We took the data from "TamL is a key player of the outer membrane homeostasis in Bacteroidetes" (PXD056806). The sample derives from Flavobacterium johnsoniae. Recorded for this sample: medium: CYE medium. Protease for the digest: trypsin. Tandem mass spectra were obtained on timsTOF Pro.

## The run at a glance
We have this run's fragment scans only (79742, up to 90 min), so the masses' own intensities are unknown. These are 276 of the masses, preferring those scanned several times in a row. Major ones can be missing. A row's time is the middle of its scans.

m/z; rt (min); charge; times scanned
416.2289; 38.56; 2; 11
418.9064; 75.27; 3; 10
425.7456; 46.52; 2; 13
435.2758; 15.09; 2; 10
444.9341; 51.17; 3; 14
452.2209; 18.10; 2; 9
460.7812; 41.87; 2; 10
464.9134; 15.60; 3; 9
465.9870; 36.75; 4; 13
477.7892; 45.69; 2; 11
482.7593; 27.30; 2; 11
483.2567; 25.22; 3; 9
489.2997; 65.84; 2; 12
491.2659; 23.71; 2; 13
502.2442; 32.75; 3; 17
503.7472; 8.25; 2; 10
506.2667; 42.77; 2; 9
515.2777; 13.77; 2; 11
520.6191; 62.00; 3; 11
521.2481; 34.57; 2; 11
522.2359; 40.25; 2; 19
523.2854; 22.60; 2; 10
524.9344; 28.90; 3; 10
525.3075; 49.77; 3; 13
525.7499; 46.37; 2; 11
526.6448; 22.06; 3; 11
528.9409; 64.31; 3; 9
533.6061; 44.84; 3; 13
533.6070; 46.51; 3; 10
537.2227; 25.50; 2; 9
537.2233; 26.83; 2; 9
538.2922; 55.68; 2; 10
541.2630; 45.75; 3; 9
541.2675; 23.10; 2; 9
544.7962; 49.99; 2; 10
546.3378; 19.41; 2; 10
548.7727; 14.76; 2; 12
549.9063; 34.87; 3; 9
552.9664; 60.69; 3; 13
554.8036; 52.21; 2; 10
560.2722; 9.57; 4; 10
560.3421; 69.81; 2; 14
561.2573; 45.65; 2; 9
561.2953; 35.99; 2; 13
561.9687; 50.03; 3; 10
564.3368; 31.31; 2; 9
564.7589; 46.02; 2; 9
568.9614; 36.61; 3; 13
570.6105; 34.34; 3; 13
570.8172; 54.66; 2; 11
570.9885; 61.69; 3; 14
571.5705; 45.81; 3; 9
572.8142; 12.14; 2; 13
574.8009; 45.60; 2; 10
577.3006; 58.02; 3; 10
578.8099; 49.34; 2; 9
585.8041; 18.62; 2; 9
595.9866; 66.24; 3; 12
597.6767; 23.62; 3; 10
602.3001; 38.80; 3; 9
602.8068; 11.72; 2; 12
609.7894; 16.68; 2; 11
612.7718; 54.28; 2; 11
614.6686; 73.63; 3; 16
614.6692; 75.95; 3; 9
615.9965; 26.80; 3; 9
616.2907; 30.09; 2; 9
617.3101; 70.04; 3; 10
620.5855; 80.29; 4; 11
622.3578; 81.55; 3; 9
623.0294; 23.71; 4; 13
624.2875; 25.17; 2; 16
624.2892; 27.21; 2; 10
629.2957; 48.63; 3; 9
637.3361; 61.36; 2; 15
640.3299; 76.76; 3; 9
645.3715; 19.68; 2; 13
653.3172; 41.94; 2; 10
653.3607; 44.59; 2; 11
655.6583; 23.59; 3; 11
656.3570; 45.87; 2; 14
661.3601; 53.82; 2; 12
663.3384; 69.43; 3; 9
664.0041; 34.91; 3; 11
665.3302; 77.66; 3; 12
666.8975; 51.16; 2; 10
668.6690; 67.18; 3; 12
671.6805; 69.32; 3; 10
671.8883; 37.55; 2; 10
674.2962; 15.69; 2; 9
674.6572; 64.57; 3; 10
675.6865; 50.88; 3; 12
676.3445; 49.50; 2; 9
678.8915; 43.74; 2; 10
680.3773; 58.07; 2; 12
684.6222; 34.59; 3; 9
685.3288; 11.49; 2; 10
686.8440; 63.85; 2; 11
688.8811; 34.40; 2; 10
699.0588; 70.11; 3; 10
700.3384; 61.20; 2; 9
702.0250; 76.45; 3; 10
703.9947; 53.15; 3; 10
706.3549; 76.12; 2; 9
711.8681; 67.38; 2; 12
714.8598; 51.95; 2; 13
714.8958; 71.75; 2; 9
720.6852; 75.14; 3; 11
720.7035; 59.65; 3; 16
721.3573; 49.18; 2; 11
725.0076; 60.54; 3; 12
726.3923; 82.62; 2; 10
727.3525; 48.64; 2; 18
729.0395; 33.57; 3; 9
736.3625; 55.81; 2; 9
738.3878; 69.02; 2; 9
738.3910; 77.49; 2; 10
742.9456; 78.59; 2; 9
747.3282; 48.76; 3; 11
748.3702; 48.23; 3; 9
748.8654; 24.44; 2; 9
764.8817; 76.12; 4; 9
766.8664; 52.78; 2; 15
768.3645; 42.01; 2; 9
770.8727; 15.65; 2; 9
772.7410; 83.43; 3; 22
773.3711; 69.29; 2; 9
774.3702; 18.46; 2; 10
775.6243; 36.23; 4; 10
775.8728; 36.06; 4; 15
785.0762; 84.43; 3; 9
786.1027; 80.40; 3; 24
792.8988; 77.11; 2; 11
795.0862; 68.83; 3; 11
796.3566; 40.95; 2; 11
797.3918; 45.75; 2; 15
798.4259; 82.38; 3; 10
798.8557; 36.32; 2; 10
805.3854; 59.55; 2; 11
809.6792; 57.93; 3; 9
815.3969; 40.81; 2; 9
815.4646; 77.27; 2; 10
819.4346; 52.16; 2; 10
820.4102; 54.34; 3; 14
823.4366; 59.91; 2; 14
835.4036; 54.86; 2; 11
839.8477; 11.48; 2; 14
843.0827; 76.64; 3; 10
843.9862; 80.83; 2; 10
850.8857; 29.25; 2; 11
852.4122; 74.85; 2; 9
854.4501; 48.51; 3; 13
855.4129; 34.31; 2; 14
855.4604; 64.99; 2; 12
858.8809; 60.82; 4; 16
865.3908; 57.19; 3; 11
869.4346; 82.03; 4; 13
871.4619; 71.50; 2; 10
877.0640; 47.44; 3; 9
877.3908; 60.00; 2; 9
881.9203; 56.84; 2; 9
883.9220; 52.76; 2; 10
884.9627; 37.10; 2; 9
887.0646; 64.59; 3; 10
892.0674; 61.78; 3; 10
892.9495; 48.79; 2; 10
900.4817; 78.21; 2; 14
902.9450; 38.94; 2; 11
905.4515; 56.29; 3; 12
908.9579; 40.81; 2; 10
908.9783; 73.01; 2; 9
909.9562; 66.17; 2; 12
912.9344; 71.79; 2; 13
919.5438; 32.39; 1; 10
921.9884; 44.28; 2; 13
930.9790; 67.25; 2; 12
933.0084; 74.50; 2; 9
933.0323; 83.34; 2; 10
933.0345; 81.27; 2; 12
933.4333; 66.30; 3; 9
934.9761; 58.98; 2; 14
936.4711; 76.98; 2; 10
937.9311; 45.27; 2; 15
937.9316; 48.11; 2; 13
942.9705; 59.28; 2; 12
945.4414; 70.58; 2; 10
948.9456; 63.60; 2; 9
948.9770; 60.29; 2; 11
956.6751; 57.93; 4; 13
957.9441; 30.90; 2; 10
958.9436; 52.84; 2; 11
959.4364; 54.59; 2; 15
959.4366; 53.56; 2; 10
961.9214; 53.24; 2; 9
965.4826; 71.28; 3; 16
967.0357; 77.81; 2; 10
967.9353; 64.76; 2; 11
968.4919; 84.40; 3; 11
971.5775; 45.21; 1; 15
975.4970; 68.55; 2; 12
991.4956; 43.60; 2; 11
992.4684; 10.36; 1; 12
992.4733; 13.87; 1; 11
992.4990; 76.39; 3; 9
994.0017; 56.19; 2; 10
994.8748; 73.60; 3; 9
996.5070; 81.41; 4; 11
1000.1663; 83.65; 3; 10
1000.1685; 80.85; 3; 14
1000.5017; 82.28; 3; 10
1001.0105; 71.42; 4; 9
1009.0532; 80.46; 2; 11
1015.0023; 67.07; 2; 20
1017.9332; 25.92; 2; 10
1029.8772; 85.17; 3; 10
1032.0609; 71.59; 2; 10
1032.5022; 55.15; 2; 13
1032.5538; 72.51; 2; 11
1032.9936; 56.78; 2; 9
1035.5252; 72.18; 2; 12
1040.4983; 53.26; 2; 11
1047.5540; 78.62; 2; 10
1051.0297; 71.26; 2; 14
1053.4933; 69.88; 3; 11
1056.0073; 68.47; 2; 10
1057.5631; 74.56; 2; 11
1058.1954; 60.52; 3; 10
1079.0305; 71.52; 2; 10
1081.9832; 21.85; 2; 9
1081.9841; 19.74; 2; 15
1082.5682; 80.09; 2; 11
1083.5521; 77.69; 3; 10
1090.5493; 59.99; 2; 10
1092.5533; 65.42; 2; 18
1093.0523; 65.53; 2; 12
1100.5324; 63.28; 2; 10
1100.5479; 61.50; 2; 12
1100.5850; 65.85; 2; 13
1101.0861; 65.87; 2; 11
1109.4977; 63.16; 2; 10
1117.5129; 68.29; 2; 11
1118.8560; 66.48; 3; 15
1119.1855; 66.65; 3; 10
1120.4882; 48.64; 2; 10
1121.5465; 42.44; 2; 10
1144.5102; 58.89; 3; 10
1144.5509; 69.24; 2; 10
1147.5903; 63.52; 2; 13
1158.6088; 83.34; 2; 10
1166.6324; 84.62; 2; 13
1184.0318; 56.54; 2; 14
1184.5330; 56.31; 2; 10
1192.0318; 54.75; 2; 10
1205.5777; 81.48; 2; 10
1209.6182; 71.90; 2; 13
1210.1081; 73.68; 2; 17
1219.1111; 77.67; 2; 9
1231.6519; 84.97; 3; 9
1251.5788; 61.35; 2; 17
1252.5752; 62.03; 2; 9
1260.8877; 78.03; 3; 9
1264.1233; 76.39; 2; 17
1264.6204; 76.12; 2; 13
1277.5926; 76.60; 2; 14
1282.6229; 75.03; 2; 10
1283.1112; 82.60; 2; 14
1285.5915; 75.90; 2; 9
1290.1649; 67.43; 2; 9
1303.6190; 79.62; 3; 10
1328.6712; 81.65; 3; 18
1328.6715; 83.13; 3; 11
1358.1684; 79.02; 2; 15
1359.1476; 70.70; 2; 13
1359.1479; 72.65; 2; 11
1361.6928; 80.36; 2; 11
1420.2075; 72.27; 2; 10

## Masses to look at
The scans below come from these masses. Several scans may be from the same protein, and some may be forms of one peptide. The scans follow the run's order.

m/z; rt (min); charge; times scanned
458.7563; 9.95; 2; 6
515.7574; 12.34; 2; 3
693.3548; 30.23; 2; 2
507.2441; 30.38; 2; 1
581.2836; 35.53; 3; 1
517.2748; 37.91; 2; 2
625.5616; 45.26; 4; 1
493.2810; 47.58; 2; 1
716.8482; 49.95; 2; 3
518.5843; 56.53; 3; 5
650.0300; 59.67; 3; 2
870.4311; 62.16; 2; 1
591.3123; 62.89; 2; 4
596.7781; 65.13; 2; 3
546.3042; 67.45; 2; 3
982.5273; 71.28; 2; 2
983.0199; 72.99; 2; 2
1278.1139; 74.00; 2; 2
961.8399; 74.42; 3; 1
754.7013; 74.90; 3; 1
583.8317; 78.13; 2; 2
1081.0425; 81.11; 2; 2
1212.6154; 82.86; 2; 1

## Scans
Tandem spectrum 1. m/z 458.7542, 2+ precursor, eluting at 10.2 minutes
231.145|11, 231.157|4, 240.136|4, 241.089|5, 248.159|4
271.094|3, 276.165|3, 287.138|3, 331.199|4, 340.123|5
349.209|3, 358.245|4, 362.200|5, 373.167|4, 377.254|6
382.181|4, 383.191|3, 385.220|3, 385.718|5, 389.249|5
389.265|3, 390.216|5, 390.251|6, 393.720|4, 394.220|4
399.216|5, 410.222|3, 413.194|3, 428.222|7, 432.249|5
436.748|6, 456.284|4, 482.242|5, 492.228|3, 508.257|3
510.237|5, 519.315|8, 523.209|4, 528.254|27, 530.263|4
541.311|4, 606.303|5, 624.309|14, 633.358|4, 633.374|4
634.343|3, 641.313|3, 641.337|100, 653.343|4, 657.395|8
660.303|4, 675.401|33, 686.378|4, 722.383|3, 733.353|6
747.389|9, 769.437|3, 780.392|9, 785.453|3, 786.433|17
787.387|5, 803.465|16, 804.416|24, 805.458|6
Fragment matches: 399.216 = y3 | 528.254 = y4 | 641.337 = y5 | 769.437 = y6 | 385.220 = y6^2+ | 276.165 = b2 | 389.249 = b3 | 382.181 = y3-17 | 510.237 = y4-18 | 624.309 = y5-17
Sequences that fit:
  FKLESHR, 0.95

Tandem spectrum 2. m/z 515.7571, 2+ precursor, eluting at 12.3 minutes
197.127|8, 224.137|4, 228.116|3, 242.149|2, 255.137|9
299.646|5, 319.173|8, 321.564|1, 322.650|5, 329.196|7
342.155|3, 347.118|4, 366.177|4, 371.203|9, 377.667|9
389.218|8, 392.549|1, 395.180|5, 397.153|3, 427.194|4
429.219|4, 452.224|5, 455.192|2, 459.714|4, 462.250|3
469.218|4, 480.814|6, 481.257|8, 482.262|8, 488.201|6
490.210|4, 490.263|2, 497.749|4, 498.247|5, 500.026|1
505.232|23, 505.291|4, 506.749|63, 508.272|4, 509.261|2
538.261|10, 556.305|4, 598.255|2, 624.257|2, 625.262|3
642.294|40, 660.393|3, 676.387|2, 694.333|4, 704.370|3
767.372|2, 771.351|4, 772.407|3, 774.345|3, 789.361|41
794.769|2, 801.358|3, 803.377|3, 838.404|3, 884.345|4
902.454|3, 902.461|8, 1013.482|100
Fragment matches: 319.173 = y3 | 505.232 = y5 | 642.294 = y6 | 789.361 = y7 | 395.180 = y7^2+ | 902.454 = y8 | 242.149 = b2 | 389.218 = b3 | 488.201 = y5-17 | 625.262 = y6-17 | 771.351 = y7-18 | 224.137 = b2-18 | 371.203 = b3-18 | 508.272 = b4-18 | 509.261 = b4-17 | 694.333 = b6-18 | 506.749 = prec-18^2+ | 342.155 = internal FHG
Sequences that fit:
  QLFHGEGSR, 0.99

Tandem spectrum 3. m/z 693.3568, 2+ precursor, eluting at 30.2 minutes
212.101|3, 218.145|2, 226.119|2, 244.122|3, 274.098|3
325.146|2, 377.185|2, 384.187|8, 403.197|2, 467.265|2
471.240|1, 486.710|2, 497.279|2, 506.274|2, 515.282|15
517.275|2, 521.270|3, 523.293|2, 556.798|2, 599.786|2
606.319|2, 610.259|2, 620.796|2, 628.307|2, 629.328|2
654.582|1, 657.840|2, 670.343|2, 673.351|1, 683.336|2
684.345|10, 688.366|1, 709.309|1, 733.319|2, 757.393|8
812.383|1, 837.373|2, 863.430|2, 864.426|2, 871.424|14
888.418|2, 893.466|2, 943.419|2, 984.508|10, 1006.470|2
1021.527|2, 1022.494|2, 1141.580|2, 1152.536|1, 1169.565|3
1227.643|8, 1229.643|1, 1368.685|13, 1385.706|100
Fragment matches: 523.293 = y5 | 757.393 = y7 | 871.424 = y8 | 984.508 = y9 | 556.798 = y10^2+ | 1227.643 = y11 | 657.840 = y12^2+ | 274.098 = b3 | 515.282 = b5 | 629.328 = b6 | 863.430 = b8 | 384.187 = b4-18 | 497.279 = b5-18 | 683.336 = b7-17 | 684.345 = prec-18^2+ | 1385.706 = prec | 377.185 = internal GTFA
Sequences that fit:
  ASDKINAYGTFAK, 0.99

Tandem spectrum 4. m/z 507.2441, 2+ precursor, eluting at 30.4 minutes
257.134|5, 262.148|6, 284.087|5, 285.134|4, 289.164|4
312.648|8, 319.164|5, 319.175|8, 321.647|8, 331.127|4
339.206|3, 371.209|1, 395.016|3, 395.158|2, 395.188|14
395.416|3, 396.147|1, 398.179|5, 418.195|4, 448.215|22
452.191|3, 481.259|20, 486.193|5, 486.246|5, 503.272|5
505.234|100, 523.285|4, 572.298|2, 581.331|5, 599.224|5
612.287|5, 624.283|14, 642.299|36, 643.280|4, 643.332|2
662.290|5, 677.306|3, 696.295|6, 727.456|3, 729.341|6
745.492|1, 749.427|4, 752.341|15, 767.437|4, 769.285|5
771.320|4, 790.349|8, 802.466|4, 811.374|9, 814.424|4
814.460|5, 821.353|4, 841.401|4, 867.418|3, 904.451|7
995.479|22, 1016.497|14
Against scan 2, the neutral mass is about 17.03 Da lighter. The peaks in common include scan 2's y3, y5, y6 and y7^2+.
Fragment matches: 262.148 = y2 | 319.175 = y3 | 448.215 = y4 | 505.234 = y5 | 642.299 = y6 | 321.647 = y6^2+ | 395.188 = y7^2+ | 752.341 = b7 | 624.283 = y6-18 | 312.648 = y6-18^2+ | 677.306 = b6-18 | 821.353 = b8-18 | 285.134 = internal FH | 331.127 = internal GEGS
Sequences that fit:
  [Gln->pyro-Glu]-QLFHGEGSR, 0.99

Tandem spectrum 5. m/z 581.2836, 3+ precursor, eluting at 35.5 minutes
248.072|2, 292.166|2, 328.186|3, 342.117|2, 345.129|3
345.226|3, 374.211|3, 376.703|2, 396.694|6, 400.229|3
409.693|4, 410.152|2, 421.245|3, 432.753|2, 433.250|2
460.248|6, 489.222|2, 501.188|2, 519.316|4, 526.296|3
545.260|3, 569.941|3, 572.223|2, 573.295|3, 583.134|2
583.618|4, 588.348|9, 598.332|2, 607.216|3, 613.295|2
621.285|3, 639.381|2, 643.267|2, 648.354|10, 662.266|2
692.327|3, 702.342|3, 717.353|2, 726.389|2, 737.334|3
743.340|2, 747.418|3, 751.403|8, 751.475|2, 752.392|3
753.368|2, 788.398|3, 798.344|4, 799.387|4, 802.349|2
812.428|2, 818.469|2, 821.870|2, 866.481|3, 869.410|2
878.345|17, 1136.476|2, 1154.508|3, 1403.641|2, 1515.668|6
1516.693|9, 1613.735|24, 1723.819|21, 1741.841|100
Fragment matches: 345.226 = y3 | 460.248 = y4 | 588.348 = y5 | 751.403 = y6 | 432.753 = y7^2+ | 1516.693 = y13 | 1613.735 = y14 | 878.345 = b8 | 1154.508 = b10 | 692.327 = y12-18^2+ | 1136.476 = b10-18 | 1741.841 = prec
Sequences that fit:
  KPDGSDYDIYKDGLR, 0.99

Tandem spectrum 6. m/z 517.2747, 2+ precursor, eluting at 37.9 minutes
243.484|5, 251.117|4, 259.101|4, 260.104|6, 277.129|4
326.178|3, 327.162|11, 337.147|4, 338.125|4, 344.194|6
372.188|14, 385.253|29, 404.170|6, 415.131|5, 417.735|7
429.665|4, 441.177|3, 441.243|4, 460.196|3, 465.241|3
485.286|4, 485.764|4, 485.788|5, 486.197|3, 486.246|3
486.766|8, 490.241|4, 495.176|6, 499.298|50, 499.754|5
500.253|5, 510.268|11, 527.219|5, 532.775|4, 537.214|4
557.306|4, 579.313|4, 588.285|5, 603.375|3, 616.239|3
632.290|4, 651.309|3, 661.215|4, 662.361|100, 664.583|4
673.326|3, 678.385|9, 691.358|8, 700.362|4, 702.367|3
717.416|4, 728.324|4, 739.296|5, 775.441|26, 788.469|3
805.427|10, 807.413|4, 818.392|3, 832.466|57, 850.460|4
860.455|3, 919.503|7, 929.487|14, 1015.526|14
Fragment matches: 385.253 = y3 | 499.298 = y4 | 662.361 = y5 | 775.441 = y6 | 832.466 = y7 | 919.503 = y8 | 259.101 = b3 | 372.188 = b4 | 728.324 = b7-18 | 344.194 = a4
Sequences that fit:
  NSGLYNPIR, 0.99

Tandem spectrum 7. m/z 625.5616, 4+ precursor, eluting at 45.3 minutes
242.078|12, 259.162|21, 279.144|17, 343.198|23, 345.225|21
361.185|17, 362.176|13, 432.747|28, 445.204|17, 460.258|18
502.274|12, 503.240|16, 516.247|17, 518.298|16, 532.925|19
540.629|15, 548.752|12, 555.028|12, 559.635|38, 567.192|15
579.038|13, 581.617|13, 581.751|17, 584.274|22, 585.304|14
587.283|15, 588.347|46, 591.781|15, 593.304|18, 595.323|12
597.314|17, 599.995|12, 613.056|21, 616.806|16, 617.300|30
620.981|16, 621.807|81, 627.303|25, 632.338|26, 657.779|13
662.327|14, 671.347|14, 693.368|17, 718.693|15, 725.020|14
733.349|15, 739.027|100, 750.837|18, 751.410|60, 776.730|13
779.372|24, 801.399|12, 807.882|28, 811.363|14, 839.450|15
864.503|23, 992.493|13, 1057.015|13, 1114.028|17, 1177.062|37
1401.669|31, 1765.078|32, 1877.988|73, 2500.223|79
Against scan 5, the neutral mass is about 757.39 Da heavier. Shared peaks include that scan's y3, y4, y5, y6 and y7^2+.
Fragment matches: 345.225 = y3 | 460.258 = y4 | 588.347 = y5 | 751.410 = y6 | 864.503 = y7 | 432.747 = y7^2+ | 1401.669 = y12 | 992.493 = y17^2+ | 1057.015 = y18^2+ | 579.038 = y20^4+ | 516.247 = b4 | 621.807 = b11^2+
Sequences that fit:
  WVTENKKPDGSDYDIYKDGLR, 0.90

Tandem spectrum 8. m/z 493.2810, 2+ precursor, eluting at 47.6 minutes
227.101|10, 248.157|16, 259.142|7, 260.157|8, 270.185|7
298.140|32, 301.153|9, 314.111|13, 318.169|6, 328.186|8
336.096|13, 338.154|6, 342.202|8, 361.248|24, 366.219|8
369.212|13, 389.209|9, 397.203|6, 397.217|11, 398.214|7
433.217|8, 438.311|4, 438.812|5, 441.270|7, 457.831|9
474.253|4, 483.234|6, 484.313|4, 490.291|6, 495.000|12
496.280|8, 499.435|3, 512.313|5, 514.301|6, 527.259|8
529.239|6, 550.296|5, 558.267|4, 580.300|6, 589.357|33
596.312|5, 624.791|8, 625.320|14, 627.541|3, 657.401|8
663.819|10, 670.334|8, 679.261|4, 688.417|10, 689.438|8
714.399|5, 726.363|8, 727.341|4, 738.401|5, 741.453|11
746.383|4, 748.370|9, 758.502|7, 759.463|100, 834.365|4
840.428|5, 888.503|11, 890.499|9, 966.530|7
Fragment matches: 248.157 = y2 | 361.248 = y3 | 490.291 = y4 | 589.357 = y5 | 688.417 = y6 | 759.463 = y7 | 888.503 = y8 | 227.101 = b2 | 298.140 = b3 | 397.203 = b4 | 496.280 = b5 | 625.320 = b6 | 738.401 = b7 | 741.453 = y7-18 | 369.212 = a4 | 328.186 = internal VVE | 342.202 = internal VEL | 441.270 = internal VVEL
Sequences that fit:
  PEAVVELTK, 0.99

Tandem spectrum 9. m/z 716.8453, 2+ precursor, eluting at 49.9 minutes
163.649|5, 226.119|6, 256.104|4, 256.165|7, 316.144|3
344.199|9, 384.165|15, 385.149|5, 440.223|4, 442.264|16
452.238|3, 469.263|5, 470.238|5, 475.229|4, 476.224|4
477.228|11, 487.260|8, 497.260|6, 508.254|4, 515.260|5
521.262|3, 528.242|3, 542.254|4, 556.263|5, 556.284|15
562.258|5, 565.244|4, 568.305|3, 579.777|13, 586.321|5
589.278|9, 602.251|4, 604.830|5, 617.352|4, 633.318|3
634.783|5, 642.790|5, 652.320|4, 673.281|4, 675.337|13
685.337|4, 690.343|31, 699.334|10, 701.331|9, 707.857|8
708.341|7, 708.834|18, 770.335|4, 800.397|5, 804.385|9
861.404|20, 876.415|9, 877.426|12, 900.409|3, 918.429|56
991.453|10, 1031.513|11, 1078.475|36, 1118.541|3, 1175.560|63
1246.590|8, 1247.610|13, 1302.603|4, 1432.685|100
Fragment matches: 475.229 = y4 | 562.258 = y5 | 675.337 = y6 | 804.385 = y7 | 861.404 = y8 | 918.429 = y9 | 1031.513 = y10 | 1118.541 = y11 | 1175.560 = y12 | 1246.590 = y13 | 515.260 = b5 | 900.409 = y9-18 | 579.777 = y12-17^2+ | 384.165 = b4-18 | 708.341 = prec-17^2+ | 1432.685 = prec
Sequences that fit:
  WAGSLGGELSDNAR, 0.99
Apparently also in the isolation window: GVVVSDWGGVNDTK, charge 2, m/z 716.85; its peaks: 256.165 = b3 | 442.264 = b5 | 477.228 = y4 | 633.318 = y6 | 690.343 = y7 | 800.397 = b8 | 876.415 = y8 | 991.453 = y9 | 1078.475 = y10

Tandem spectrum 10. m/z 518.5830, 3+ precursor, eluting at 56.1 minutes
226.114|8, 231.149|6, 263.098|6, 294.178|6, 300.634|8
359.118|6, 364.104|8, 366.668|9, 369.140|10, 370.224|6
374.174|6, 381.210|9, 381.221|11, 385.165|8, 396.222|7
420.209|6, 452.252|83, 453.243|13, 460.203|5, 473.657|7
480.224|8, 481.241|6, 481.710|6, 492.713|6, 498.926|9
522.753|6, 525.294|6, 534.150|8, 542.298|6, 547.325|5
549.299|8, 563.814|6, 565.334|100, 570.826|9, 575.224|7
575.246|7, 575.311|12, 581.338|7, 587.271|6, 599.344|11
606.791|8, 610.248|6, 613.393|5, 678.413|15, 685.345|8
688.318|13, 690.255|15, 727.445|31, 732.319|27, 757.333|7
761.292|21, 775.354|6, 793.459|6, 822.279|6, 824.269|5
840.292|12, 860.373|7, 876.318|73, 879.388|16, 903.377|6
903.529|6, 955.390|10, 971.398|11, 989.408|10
Fragment matches: 294.178 = y2 | 381.210 = y3 | 452.252 = y4 | 565.334 = y5 | 678.413 = y6 | 793.459 = y7 | 761.292 = b7 | 876.318 = b8 | 989.408 = b9 | 587.271 = b11^2+ | 547.325 = y5-18 | 971.398 = b9-18 | 460.203 = internal DKSE
Sequences that fit:
  DADKSEDDIIASFK, 0.90

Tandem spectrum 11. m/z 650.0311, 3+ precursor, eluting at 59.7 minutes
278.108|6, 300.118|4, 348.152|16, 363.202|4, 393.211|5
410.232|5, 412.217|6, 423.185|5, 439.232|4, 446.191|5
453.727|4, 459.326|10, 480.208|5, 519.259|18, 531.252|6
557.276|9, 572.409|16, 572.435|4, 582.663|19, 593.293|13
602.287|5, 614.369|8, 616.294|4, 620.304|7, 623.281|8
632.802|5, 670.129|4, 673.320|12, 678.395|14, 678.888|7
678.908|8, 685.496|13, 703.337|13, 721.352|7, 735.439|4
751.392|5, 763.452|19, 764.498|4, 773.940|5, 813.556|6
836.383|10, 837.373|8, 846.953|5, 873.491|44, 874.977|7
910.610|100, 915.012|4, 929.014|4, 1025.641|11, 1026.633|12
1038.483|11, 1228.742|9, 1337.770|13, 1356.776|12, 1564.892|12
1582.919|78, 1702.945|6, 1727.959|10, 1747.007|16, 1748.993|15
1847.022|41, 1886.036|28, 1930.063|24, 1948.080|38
Fragment matches: 459.326 = y4 | 572.409 = y5 | 685.496 = y6 | 813.556 = y7 | 910.610 = y8 | 1025.641 = y9 | 614.369 = y11^2+ | 678.395 = y12^2+ | 763.452 = y14^2+ | 1582.919 = y15 | 873.491 = y16^2+ | 582.663 = y16^3+ | 1847.022 = y17 | 423.185 = b4 | 480.208 = b5 | 593.293 = b6 | 721.352 = b7 | 1038.483 = b10 | 1337.770 = y12-18 | 1564.892 = y15-18 | 1727.959 = y16-18 | 915.012 = y17-18^2+ | 348.152 = b3-18 | 703.337 = b7-18 | 1948.080 = prec | 446.191 = internal QTTD
Sequences that fit:
  TTYGGLQTTDPQLLALKK, 0.99

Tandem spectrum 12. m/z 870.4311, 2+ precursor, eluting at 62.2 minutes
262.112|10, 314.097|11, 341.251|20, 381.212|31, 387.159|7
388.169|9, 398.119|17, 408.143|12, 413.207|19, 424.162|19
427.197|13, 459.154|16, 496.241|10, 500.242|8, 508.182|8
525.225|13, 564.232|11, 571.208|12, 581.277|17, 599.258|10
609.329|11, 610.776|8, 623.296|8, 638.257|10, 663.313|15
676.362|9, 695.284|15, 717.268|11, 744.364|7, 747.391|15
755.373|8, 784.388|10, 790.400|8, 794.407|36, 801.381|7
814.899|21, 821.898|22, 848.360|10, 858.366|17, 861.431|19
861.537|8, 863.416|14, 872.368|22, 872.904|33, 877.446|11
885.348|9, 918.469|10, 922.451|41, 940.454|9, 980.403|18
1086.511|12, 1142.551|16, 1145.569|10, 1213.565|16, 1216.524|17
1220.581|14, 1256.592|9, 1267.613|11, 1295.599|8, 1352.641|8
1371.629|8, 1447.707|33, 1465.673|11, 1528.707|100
Fragment matches: 381.212 = y3 | 496.241 = y4 | 609.329 = y5 | 794.407 = y7 | 922.451 = y8 | 1142.551 = y10 | 1256.592 = y11 | 1371.629 = y12 | 801.381 = b8-17 | 861.431 = prec-18^2+
Sequences that fit:
  LVGVDNGYQANLDSFK, 0.99

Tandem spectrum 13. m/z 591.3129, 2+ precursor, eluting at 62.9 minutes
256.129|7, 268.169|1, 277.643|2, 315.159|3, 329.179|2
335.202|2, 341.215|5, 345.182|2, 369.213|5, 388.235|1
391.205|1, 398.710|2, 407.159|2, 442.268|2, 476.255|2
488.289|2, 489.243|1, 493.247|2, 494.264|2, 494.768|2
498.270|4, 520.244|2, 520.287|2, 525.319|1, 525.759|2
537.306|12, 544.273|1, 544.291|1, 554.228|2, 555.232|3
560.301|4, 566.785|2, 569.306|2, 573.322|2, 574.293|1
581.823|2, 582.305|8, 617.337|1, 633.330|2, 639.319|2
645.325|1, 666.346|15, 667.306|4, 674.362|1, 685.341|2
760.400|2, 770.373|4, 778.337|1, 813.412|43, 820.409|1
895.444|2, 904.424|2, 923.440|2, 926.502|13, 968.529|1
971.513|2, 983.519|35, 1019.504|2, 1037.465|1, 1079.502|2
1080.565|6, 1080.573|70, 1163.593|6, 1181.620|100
Fragment matches: 537.306 = y5 | 666.346 = y6 | 813.412 = y7 | 926.502 = y8 | 983.519 = y9 | 1080.573 = y10 | 256.129 = b3 | 369.213 = b4 | 645.325 = b6 | 498.270 = b5-18 | 904.424 = b9-18 | 582.305 = prec-18^2+ | 1181.620 = prec | 407.159 = internal EGYG | 544.273 = internal PGLFE
Sequences that fit:
  TPGLFEGYGIK, 0.99

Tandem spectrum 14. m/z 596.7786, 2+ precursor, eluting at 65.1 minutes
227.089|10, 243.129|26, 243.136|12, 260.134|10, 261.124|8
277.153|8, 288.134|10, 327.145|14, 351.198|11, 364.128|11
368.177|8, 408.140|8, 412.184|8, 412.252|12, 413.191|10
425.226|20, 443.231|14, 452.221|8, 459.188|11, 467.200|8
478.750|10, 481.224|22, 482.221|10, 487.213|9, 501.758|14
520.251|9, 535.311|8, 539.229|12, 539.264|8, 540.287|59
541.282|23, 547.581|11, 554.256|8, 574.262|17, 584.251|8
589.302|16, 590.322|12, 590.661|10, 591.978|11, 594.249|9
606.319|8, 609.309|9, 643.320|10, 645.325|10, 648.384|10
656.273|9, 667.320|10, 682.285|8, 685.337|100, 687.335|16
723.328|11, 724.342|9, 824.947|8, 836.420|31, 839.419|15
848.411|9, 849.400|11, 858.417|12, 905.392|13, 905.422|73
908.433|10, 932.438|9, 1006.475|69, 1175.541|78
Fragment matches: 425.226 = y3 | 685.337 = y5 | 848.411 = y6 | 905.422 = y7 | 1006.475 = y8 | 288.134 = b2 | 277.153 = y2-17 | 327.145 = b3-18 | 260.134 = a2 | 539.229 = internal PYMF
Sequences that fit:
  WTGYPYMFK, 0.99

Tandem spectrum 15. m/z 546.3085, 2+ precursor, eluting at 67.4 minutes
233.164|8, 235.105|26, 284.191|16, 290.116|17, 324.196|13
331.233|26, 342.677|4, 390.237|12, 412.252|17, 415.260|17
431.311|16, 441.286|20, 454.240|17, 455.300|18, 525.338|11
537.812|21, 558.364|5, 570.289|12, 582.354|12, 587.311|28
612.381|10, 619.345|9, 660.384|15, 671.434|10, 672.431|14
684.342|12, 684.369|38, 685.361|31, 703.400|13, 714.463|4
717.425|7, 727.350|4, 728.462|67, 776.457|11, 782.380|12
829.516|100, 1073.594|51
Fragment matches: 331.233 = y3 | 558.364 = y5 | 671.434 = y6 | 728.462 = y7 | 829.516 = y8 | 415.260 = y8^2+ | 235.105 = a2 | 412.252 = internal QVLA
Sequences that fit:
  DFTGLQVLAK, 0.99

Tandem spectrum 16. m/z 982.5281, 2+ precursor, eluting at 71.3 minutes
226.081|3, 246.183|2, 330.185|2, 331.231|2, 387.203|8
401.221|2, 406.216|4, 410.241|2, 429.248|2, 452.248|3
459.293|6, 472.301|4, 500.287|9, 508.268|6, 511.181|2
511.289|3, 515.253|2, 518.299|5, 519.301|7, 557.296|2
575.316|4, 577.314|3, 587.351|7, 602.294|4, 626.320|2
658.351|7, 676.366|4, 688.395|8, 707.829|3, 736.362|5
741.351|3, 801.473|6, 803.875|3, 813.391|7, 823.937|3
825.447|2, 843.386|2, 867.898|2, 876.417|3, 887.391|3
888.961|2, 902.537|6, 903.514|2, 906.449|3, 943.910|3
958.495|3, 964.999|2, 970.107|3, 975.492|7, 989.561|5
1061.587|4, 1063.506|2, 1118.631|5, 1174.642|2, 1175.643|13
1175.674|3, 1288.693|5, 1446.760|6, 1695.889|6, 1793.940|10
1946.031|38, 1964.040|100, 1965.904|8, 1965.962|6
Fragment matches: 331.231 = y3 | 459.293 = y4 | 587.351 = y5 | 688.395 = y6 | 801.473 = y7 | 902.537 = y8 | 989.561 = y9 | 1174.642 = y12 | 1288.693 = y13 | 1446.760 = y15 | 823.937 = y17^2+ | 1793.940 = y18 | 518.299 = b5 | 575.316 = b6 | 676.366 = b7 | 975.492 = b11 | 888.961 = y18-17^2+ | 387.203 = b4-18 | 500.287 = b5-18 | 658.351 = b7-18 | 1964.040 = prec
Sequences that fit:
  AVFSLGTNGGASTLTQQLAK, 0.99

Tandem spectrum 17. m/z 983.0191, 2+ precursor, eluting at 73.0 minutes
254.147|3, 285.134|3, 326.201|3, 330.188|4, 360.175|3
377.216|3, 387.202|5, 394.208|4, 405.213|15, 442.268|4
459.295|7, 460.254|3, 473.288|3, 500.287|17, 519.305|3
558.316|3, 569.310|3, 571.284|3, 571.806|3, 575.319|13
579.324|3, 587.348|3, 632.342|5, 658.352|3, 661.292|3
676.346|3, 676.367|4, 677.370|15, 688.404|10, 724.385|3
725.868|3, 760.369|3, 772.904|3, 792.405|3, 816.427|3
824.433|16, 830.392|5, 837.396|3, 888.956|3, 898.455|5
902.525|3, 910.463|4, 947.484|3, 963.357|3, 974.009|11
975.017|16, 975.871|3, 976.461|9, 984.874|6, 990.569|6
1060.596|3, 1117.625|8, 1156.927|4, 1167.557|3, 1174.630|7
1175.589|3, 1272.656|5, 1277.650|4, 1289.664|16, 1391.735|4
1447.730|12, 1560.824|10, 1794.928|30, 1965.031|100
Relative to scan 16, this peptide measures about 0.98 Da heavier. The peaks in common include scan 16's b6, b7, y4, y5, y6, y8 and y12. Moved by the same mass, divided by the ion's charge: that scan's b11 to 976.461, y13 to 1289.664, y15 to 1447.730, y17^2+ to 824.433, y18 to 1794.928.
Fragment matches: 459.295 = y4 | 587.348 = y5 | 688.404 = y6 | 902.525 = y8 | 1060.596 = y10 | 1117.625 = y11 | 1174.630 = y12 | 1289.664 = y13 | 1447.730 = y15 | 724.385 = y15^2+ | 1560.824 = y16 | 824.433 = y17^2+ | 1794.928 = y18 | 947.484 = y19^2+ | 405.213 = b4 | 575.319 = b6 | 676.367 = b7 | 976.461 = b11 | 1277.650 = b14 | 442.268 = y4-17 | 1272.656 = y13-17 | 888.956 = y18-18^2+ | 387.202 = b4-18 | 500.287 = b5-18 | 658.352 = b7-18 | 830.392 = b9-18 | 377.216 = a4 | 974.009 = prec-18^2+ | 1965.031 = prec
Sequences that fit:
  AVFSLGTN[Deamidated]GGASTLTQQLAK, 0.99

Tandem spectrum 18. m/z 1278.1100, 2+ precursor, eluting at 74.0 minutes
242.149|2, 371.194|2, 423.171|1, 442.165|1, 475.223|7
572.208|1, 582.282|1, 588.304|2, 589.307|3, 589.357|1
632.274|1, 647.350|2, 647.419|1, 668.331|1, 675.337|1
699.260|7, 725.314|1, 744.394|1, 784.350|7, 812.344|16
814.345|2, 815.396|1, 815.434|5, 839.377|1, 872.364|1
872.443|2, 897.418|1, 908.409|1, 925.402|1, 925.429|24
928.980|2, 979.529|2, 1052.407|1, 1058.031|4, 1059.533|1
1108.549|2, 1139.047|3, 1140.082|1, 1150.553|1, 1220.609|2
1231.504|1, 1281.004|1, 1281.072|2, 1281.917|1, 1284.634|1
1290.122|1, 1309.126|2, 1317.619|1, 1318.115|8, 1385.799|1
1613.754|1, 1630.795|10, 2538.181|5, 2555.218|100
Fragment matches: 475.223 = y4 | 588.304 = y5 | 744.394 = y7 | 815.434 = y8 | 1630.795 = y17 | 872.443 = y18^2+ | 928.980 = y19^2+ | 1139.047 = y22^2+ | 1220.609 = y23^2+ | 442.165 = b3 | 699.260 = b5 | 812.344 = b6 | 925.429 = b7 | 1150.553 = b10 | 1613.754 = y17-17 | 908.409 = b7-17 | 784.350 = a6 | 2555.218 = prec | 371.194 = internal EQL
Sequences that fit:
  DYYEQLLPAGGNAGQYAGVLGDQR, 0.90

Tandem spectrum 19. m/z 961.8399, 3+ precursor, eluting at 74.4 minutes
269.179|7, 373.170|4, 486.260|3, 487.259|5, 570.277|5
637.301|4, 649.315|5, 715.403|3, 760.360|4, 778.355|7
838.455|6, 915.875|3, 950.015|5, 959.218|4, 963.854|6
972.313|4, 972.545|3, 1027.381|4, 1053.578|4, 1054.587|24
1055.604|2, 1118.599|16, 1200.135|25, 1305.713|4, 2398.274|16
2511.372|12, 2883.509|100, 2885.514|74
Fragment matches: 1053.578 = y19^2+ | 2398.274 = y21 | 2511.372 = y22 | 1305.713 = y23^2+ | 373.170 = b4 | 486.260 = b5 | 649.315 = b6 | 778.355 = b7 | 760.360 = b7-18 | 2883.509 = prec
Sequences that fit:
  SGEVIYEPIPESHDVLNKDIAFAVIK, 0.60

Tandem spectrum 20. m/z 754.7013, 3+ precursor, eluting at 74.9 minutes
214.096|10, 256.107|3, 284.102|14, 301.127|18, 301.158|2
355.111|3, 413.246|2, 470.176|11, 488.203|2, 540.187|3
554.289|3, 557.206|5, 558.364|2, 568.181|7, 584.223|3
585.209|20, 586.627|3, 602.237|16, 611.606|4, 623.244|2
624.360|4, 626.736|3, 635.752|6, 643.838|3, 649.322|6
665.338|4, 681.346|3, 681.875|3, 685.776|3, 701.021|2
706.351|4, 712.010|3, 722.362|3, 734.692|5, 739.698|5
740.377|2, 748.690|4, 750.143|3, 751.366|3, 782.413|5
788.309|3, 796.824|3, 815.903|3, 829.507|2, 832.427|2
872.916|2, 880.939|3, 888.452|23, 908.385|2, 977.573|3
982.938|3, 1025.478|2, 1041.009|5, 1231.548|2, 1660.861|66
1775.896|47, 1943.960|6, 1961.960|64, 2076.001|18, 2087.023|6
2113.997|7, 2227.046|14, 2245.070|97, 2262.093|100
Fragment matches: 558.364 = y5 | 829.507 = y8 | 624.360 = y11^2+ | 681.875 = y12^2+ | 782.413 = y14^2+ | 1660.861 = y15 | 1775.896 = y16 | 888.452 = y16^2+ | 1961.960 = y17 | 2076.001 = y18 | 301.127 = b2 | 602.237 = b4 | 1943.960 = y17-18 | 284.102 = b2-17 | 470.176 = b3-17 | 584.223 = b4-18 | 585.209 = b4-17 | 908.385 = b15-17^2+ | 748.690 = prec-18^3+ | 2262.093 = prec
Sequences that fit:
  WNWDPSNDRDFTGLQVLAK, 0.99

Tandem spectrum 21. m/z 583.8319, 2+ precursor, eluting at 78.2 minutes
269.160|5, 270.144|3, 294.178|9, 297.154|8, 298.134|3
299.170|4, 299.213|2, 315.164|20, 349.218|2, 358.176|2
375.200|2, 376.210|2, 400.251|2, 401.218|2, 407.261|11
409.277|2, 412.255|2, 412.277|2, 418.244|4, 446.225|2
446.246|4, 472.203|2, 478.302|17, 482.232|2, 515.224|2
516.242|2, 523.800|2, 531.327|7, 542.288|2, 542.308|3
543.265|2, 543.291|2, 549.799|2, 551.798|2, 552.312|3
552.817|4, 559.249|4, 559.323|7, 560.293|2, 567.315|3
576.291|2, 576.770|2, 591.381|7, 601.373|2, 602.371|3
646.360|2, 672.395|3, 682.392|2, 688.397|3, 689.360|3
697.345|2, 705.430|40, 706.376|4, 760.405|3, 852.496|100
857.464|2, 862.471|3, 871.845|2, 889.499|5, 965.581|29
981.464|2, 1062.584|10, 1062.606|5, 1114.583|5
Fragment matches: 294.178 = y2 | 407.261 = y3 | 478.302 = y4 | 591.381 = y5 | 705.430 = y6 | 852.496 = y7 | 965.581 = y8 | 315.164 = b3 | 689.360 = b6 | 760.405 = b7 | 688.397 = y6-17 | 418.244 = y7-17^2+ | 297.154 = b3-18 | 298.134 = b3-17 | 559.249 = b5-17 | 299.170 = internal NIA | 375.200 = internal IFN | 412.255 = internal NIAL
Sequences that fit:
  NSIFNIALFK, 0.99

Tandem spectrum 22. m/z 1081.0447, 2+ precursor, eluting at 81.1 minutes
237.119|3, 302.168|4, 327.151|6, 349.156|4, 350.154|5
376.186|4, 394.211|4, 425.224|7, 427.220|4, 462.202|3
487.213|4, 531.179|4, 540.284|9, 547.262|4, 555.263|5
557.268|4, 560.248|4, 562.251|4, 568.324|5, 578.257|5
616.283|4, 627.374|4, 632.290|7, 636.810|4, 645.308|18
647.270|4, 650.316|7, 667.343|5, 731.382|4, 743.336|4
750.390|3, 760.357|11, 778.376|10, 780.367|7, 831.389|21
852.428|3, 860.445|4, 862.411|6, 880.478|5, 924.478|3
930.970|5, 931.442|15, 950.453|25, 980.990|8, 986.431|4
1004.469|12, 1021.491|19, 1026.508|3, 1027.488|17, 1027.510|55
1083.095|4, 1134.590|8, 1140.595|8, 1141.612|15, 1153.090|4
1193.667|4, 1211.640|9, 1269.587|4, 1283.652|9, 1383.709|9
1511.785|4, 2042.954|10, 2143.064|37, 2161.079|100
Fragment matches: 425.224 = y3 | 645.308 = y5 | 831.389 = y6 | 1027.510 = y8 | 1140.595 = y9 | 1211.640 = y10 | 1383.709 = y12 | 1511.785 = y14 | 980.990 = y18^2+ | 650.316 = b6 | 778.376 = b8 | 950.453 = b10 | 1021.491 = b11 | 1134.590 = b12 | 760.357 = b8-18 | 1004.469 = b11-17 | 2161.079 = prec
Sequences that fit:
  SLTYGQGATAALPVWGYFMK, 0.99

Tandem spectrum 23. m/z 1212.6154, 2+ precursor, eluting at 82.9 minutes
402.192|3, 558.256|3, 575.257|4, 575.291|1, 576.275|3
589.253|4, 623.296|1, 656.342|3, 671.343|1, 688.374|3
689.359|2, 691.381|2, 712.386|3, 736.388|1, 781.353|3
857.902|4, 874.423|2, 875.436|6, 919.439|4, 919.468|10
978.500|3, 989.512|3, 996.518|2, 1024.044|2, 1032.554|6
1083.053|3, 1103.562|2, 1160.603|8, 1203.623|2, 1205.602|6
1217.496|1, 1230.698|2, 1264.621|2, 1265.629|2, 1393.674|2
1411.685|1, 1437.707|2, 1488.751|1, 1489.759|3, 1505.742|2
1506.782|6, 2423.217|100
Fragment matches: 919.468 = y8 | 1032.554 = y9 | 1160.603 = y10 | 1437.707 = y12 | 575.291 = b5 | 688.374 = b6 | 874.423 = b8 | 1264.621 = b11 | 1505.742 = b13 | 558.256 = b5-17 | 671.343 = b6-17 | 1488.751 = b13-17 | 1203.623 = prec-18^2+ | 1265.629 = b11 isotope
Sequences that fit:
  QFDAIIADLNYQLPSLNAFDR, 0.90

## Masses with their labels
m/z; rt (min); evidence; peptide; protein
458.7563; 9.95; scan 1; FKLESHR; mrcA
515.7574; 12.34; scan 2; QLFHGEGSR; mrcA
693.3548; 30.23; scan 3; ASDKINAYGTFAK; Iron complex outermembrane recepter protein (A0A1M5UDH3)
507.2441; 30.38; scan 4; [Gln->pyro-Glu]-QLFHGEGSR; mrcA
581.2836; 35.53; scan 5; KPDGSDYDIYKDGLR; mrcA
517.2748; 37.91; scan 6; NSGLYNPIR; mrcA
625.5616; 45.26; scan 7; WVTENKKPDGSDYDIYKDGLR; mrcA
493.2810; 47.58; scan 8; PEAVVELTK; mrcA
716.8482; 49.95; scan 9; WAGSLGGELSDNAR; Iron complex outermembrane recepter protein (A0A1M5UDH3)
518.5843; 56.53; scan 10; DADKSEDDIIASFK; mrcA
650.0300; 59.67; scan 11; TTYGGLQTTDPQLLALKK; Iron complex outermembrane recepter protein (A0A1M5UDH3)
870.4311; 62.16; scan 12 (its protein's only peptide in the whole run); LVGVDNGYQANLDSFK; Glycoside hydrolase (A0A1J7BN92) (rests on one peptide)
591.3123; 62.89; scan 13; TPGLFEGYGIK; Iron complex outermembrane recepter protein (A0A1M5UDH3)
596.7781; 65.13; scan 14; WTGYPYMFK; mrcA
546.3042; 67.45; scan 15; DFTGLQVLAK; Iron complex outermembrane recepter protein (A0A1M5UDH3)
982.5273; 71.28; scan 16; AVFSLGTNGGASTLTQQLAK; mrcA
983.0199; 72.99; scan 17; AVFSLGTN[Deamidated]GGASTLTQQLAK; mrcA
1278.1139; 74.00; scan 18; DYYEQLLPAGGNAGQYAGVLGDQR; Iron complex outermembrane recepter protein (A0A1M5UDH3)
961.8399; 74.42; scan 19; SGEVIYEPIPESHDVLNKDIAFAVIK (uncertain); mrcA, if the peptide is right
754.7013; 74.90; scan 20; WNWDPSNDRDFTGLQVLAK; Iron complex outermembrane recepter protein (A0A1M5UDH3)
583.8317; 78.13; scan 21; NSIFNIALFK; Iron complex outermembrane recepter protein (A0A1M5UDH3)
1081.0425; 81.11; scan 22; SLTYGQGATAALPVWGYFMK; mrcA
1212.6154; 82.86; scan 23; QFDAIIADLNYQLPSLNAFDR; Iron complex outermembrane recepter protein (A0A1M5UDH3)

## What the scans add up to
- Scans 1, 2, 4, 5, 6, 7, 8, 10, 14, 16, 17 and 22: 10 peptides of Penicillin-binding protein 1A (mrcA, Q8KRN9). These scans cover residues 119-147, 221-229, 268-274, 292-312, 379-392, 539-547, 650-658 and 700-719 of its 768 residues. Scan 19 may belong here too.
- Scans 3, 9, 11, 13, 15, 18, 20, 21 and 23: 9 peptides of Iron complex outermembrane recepter protein (SAMN05444388_113106, A0A1M5UDH3). These scans cover residues 343-363, 402-420, 483-493, 537-554, 581-593, 639-648, 739-752 and 815-838 of its 848 residues.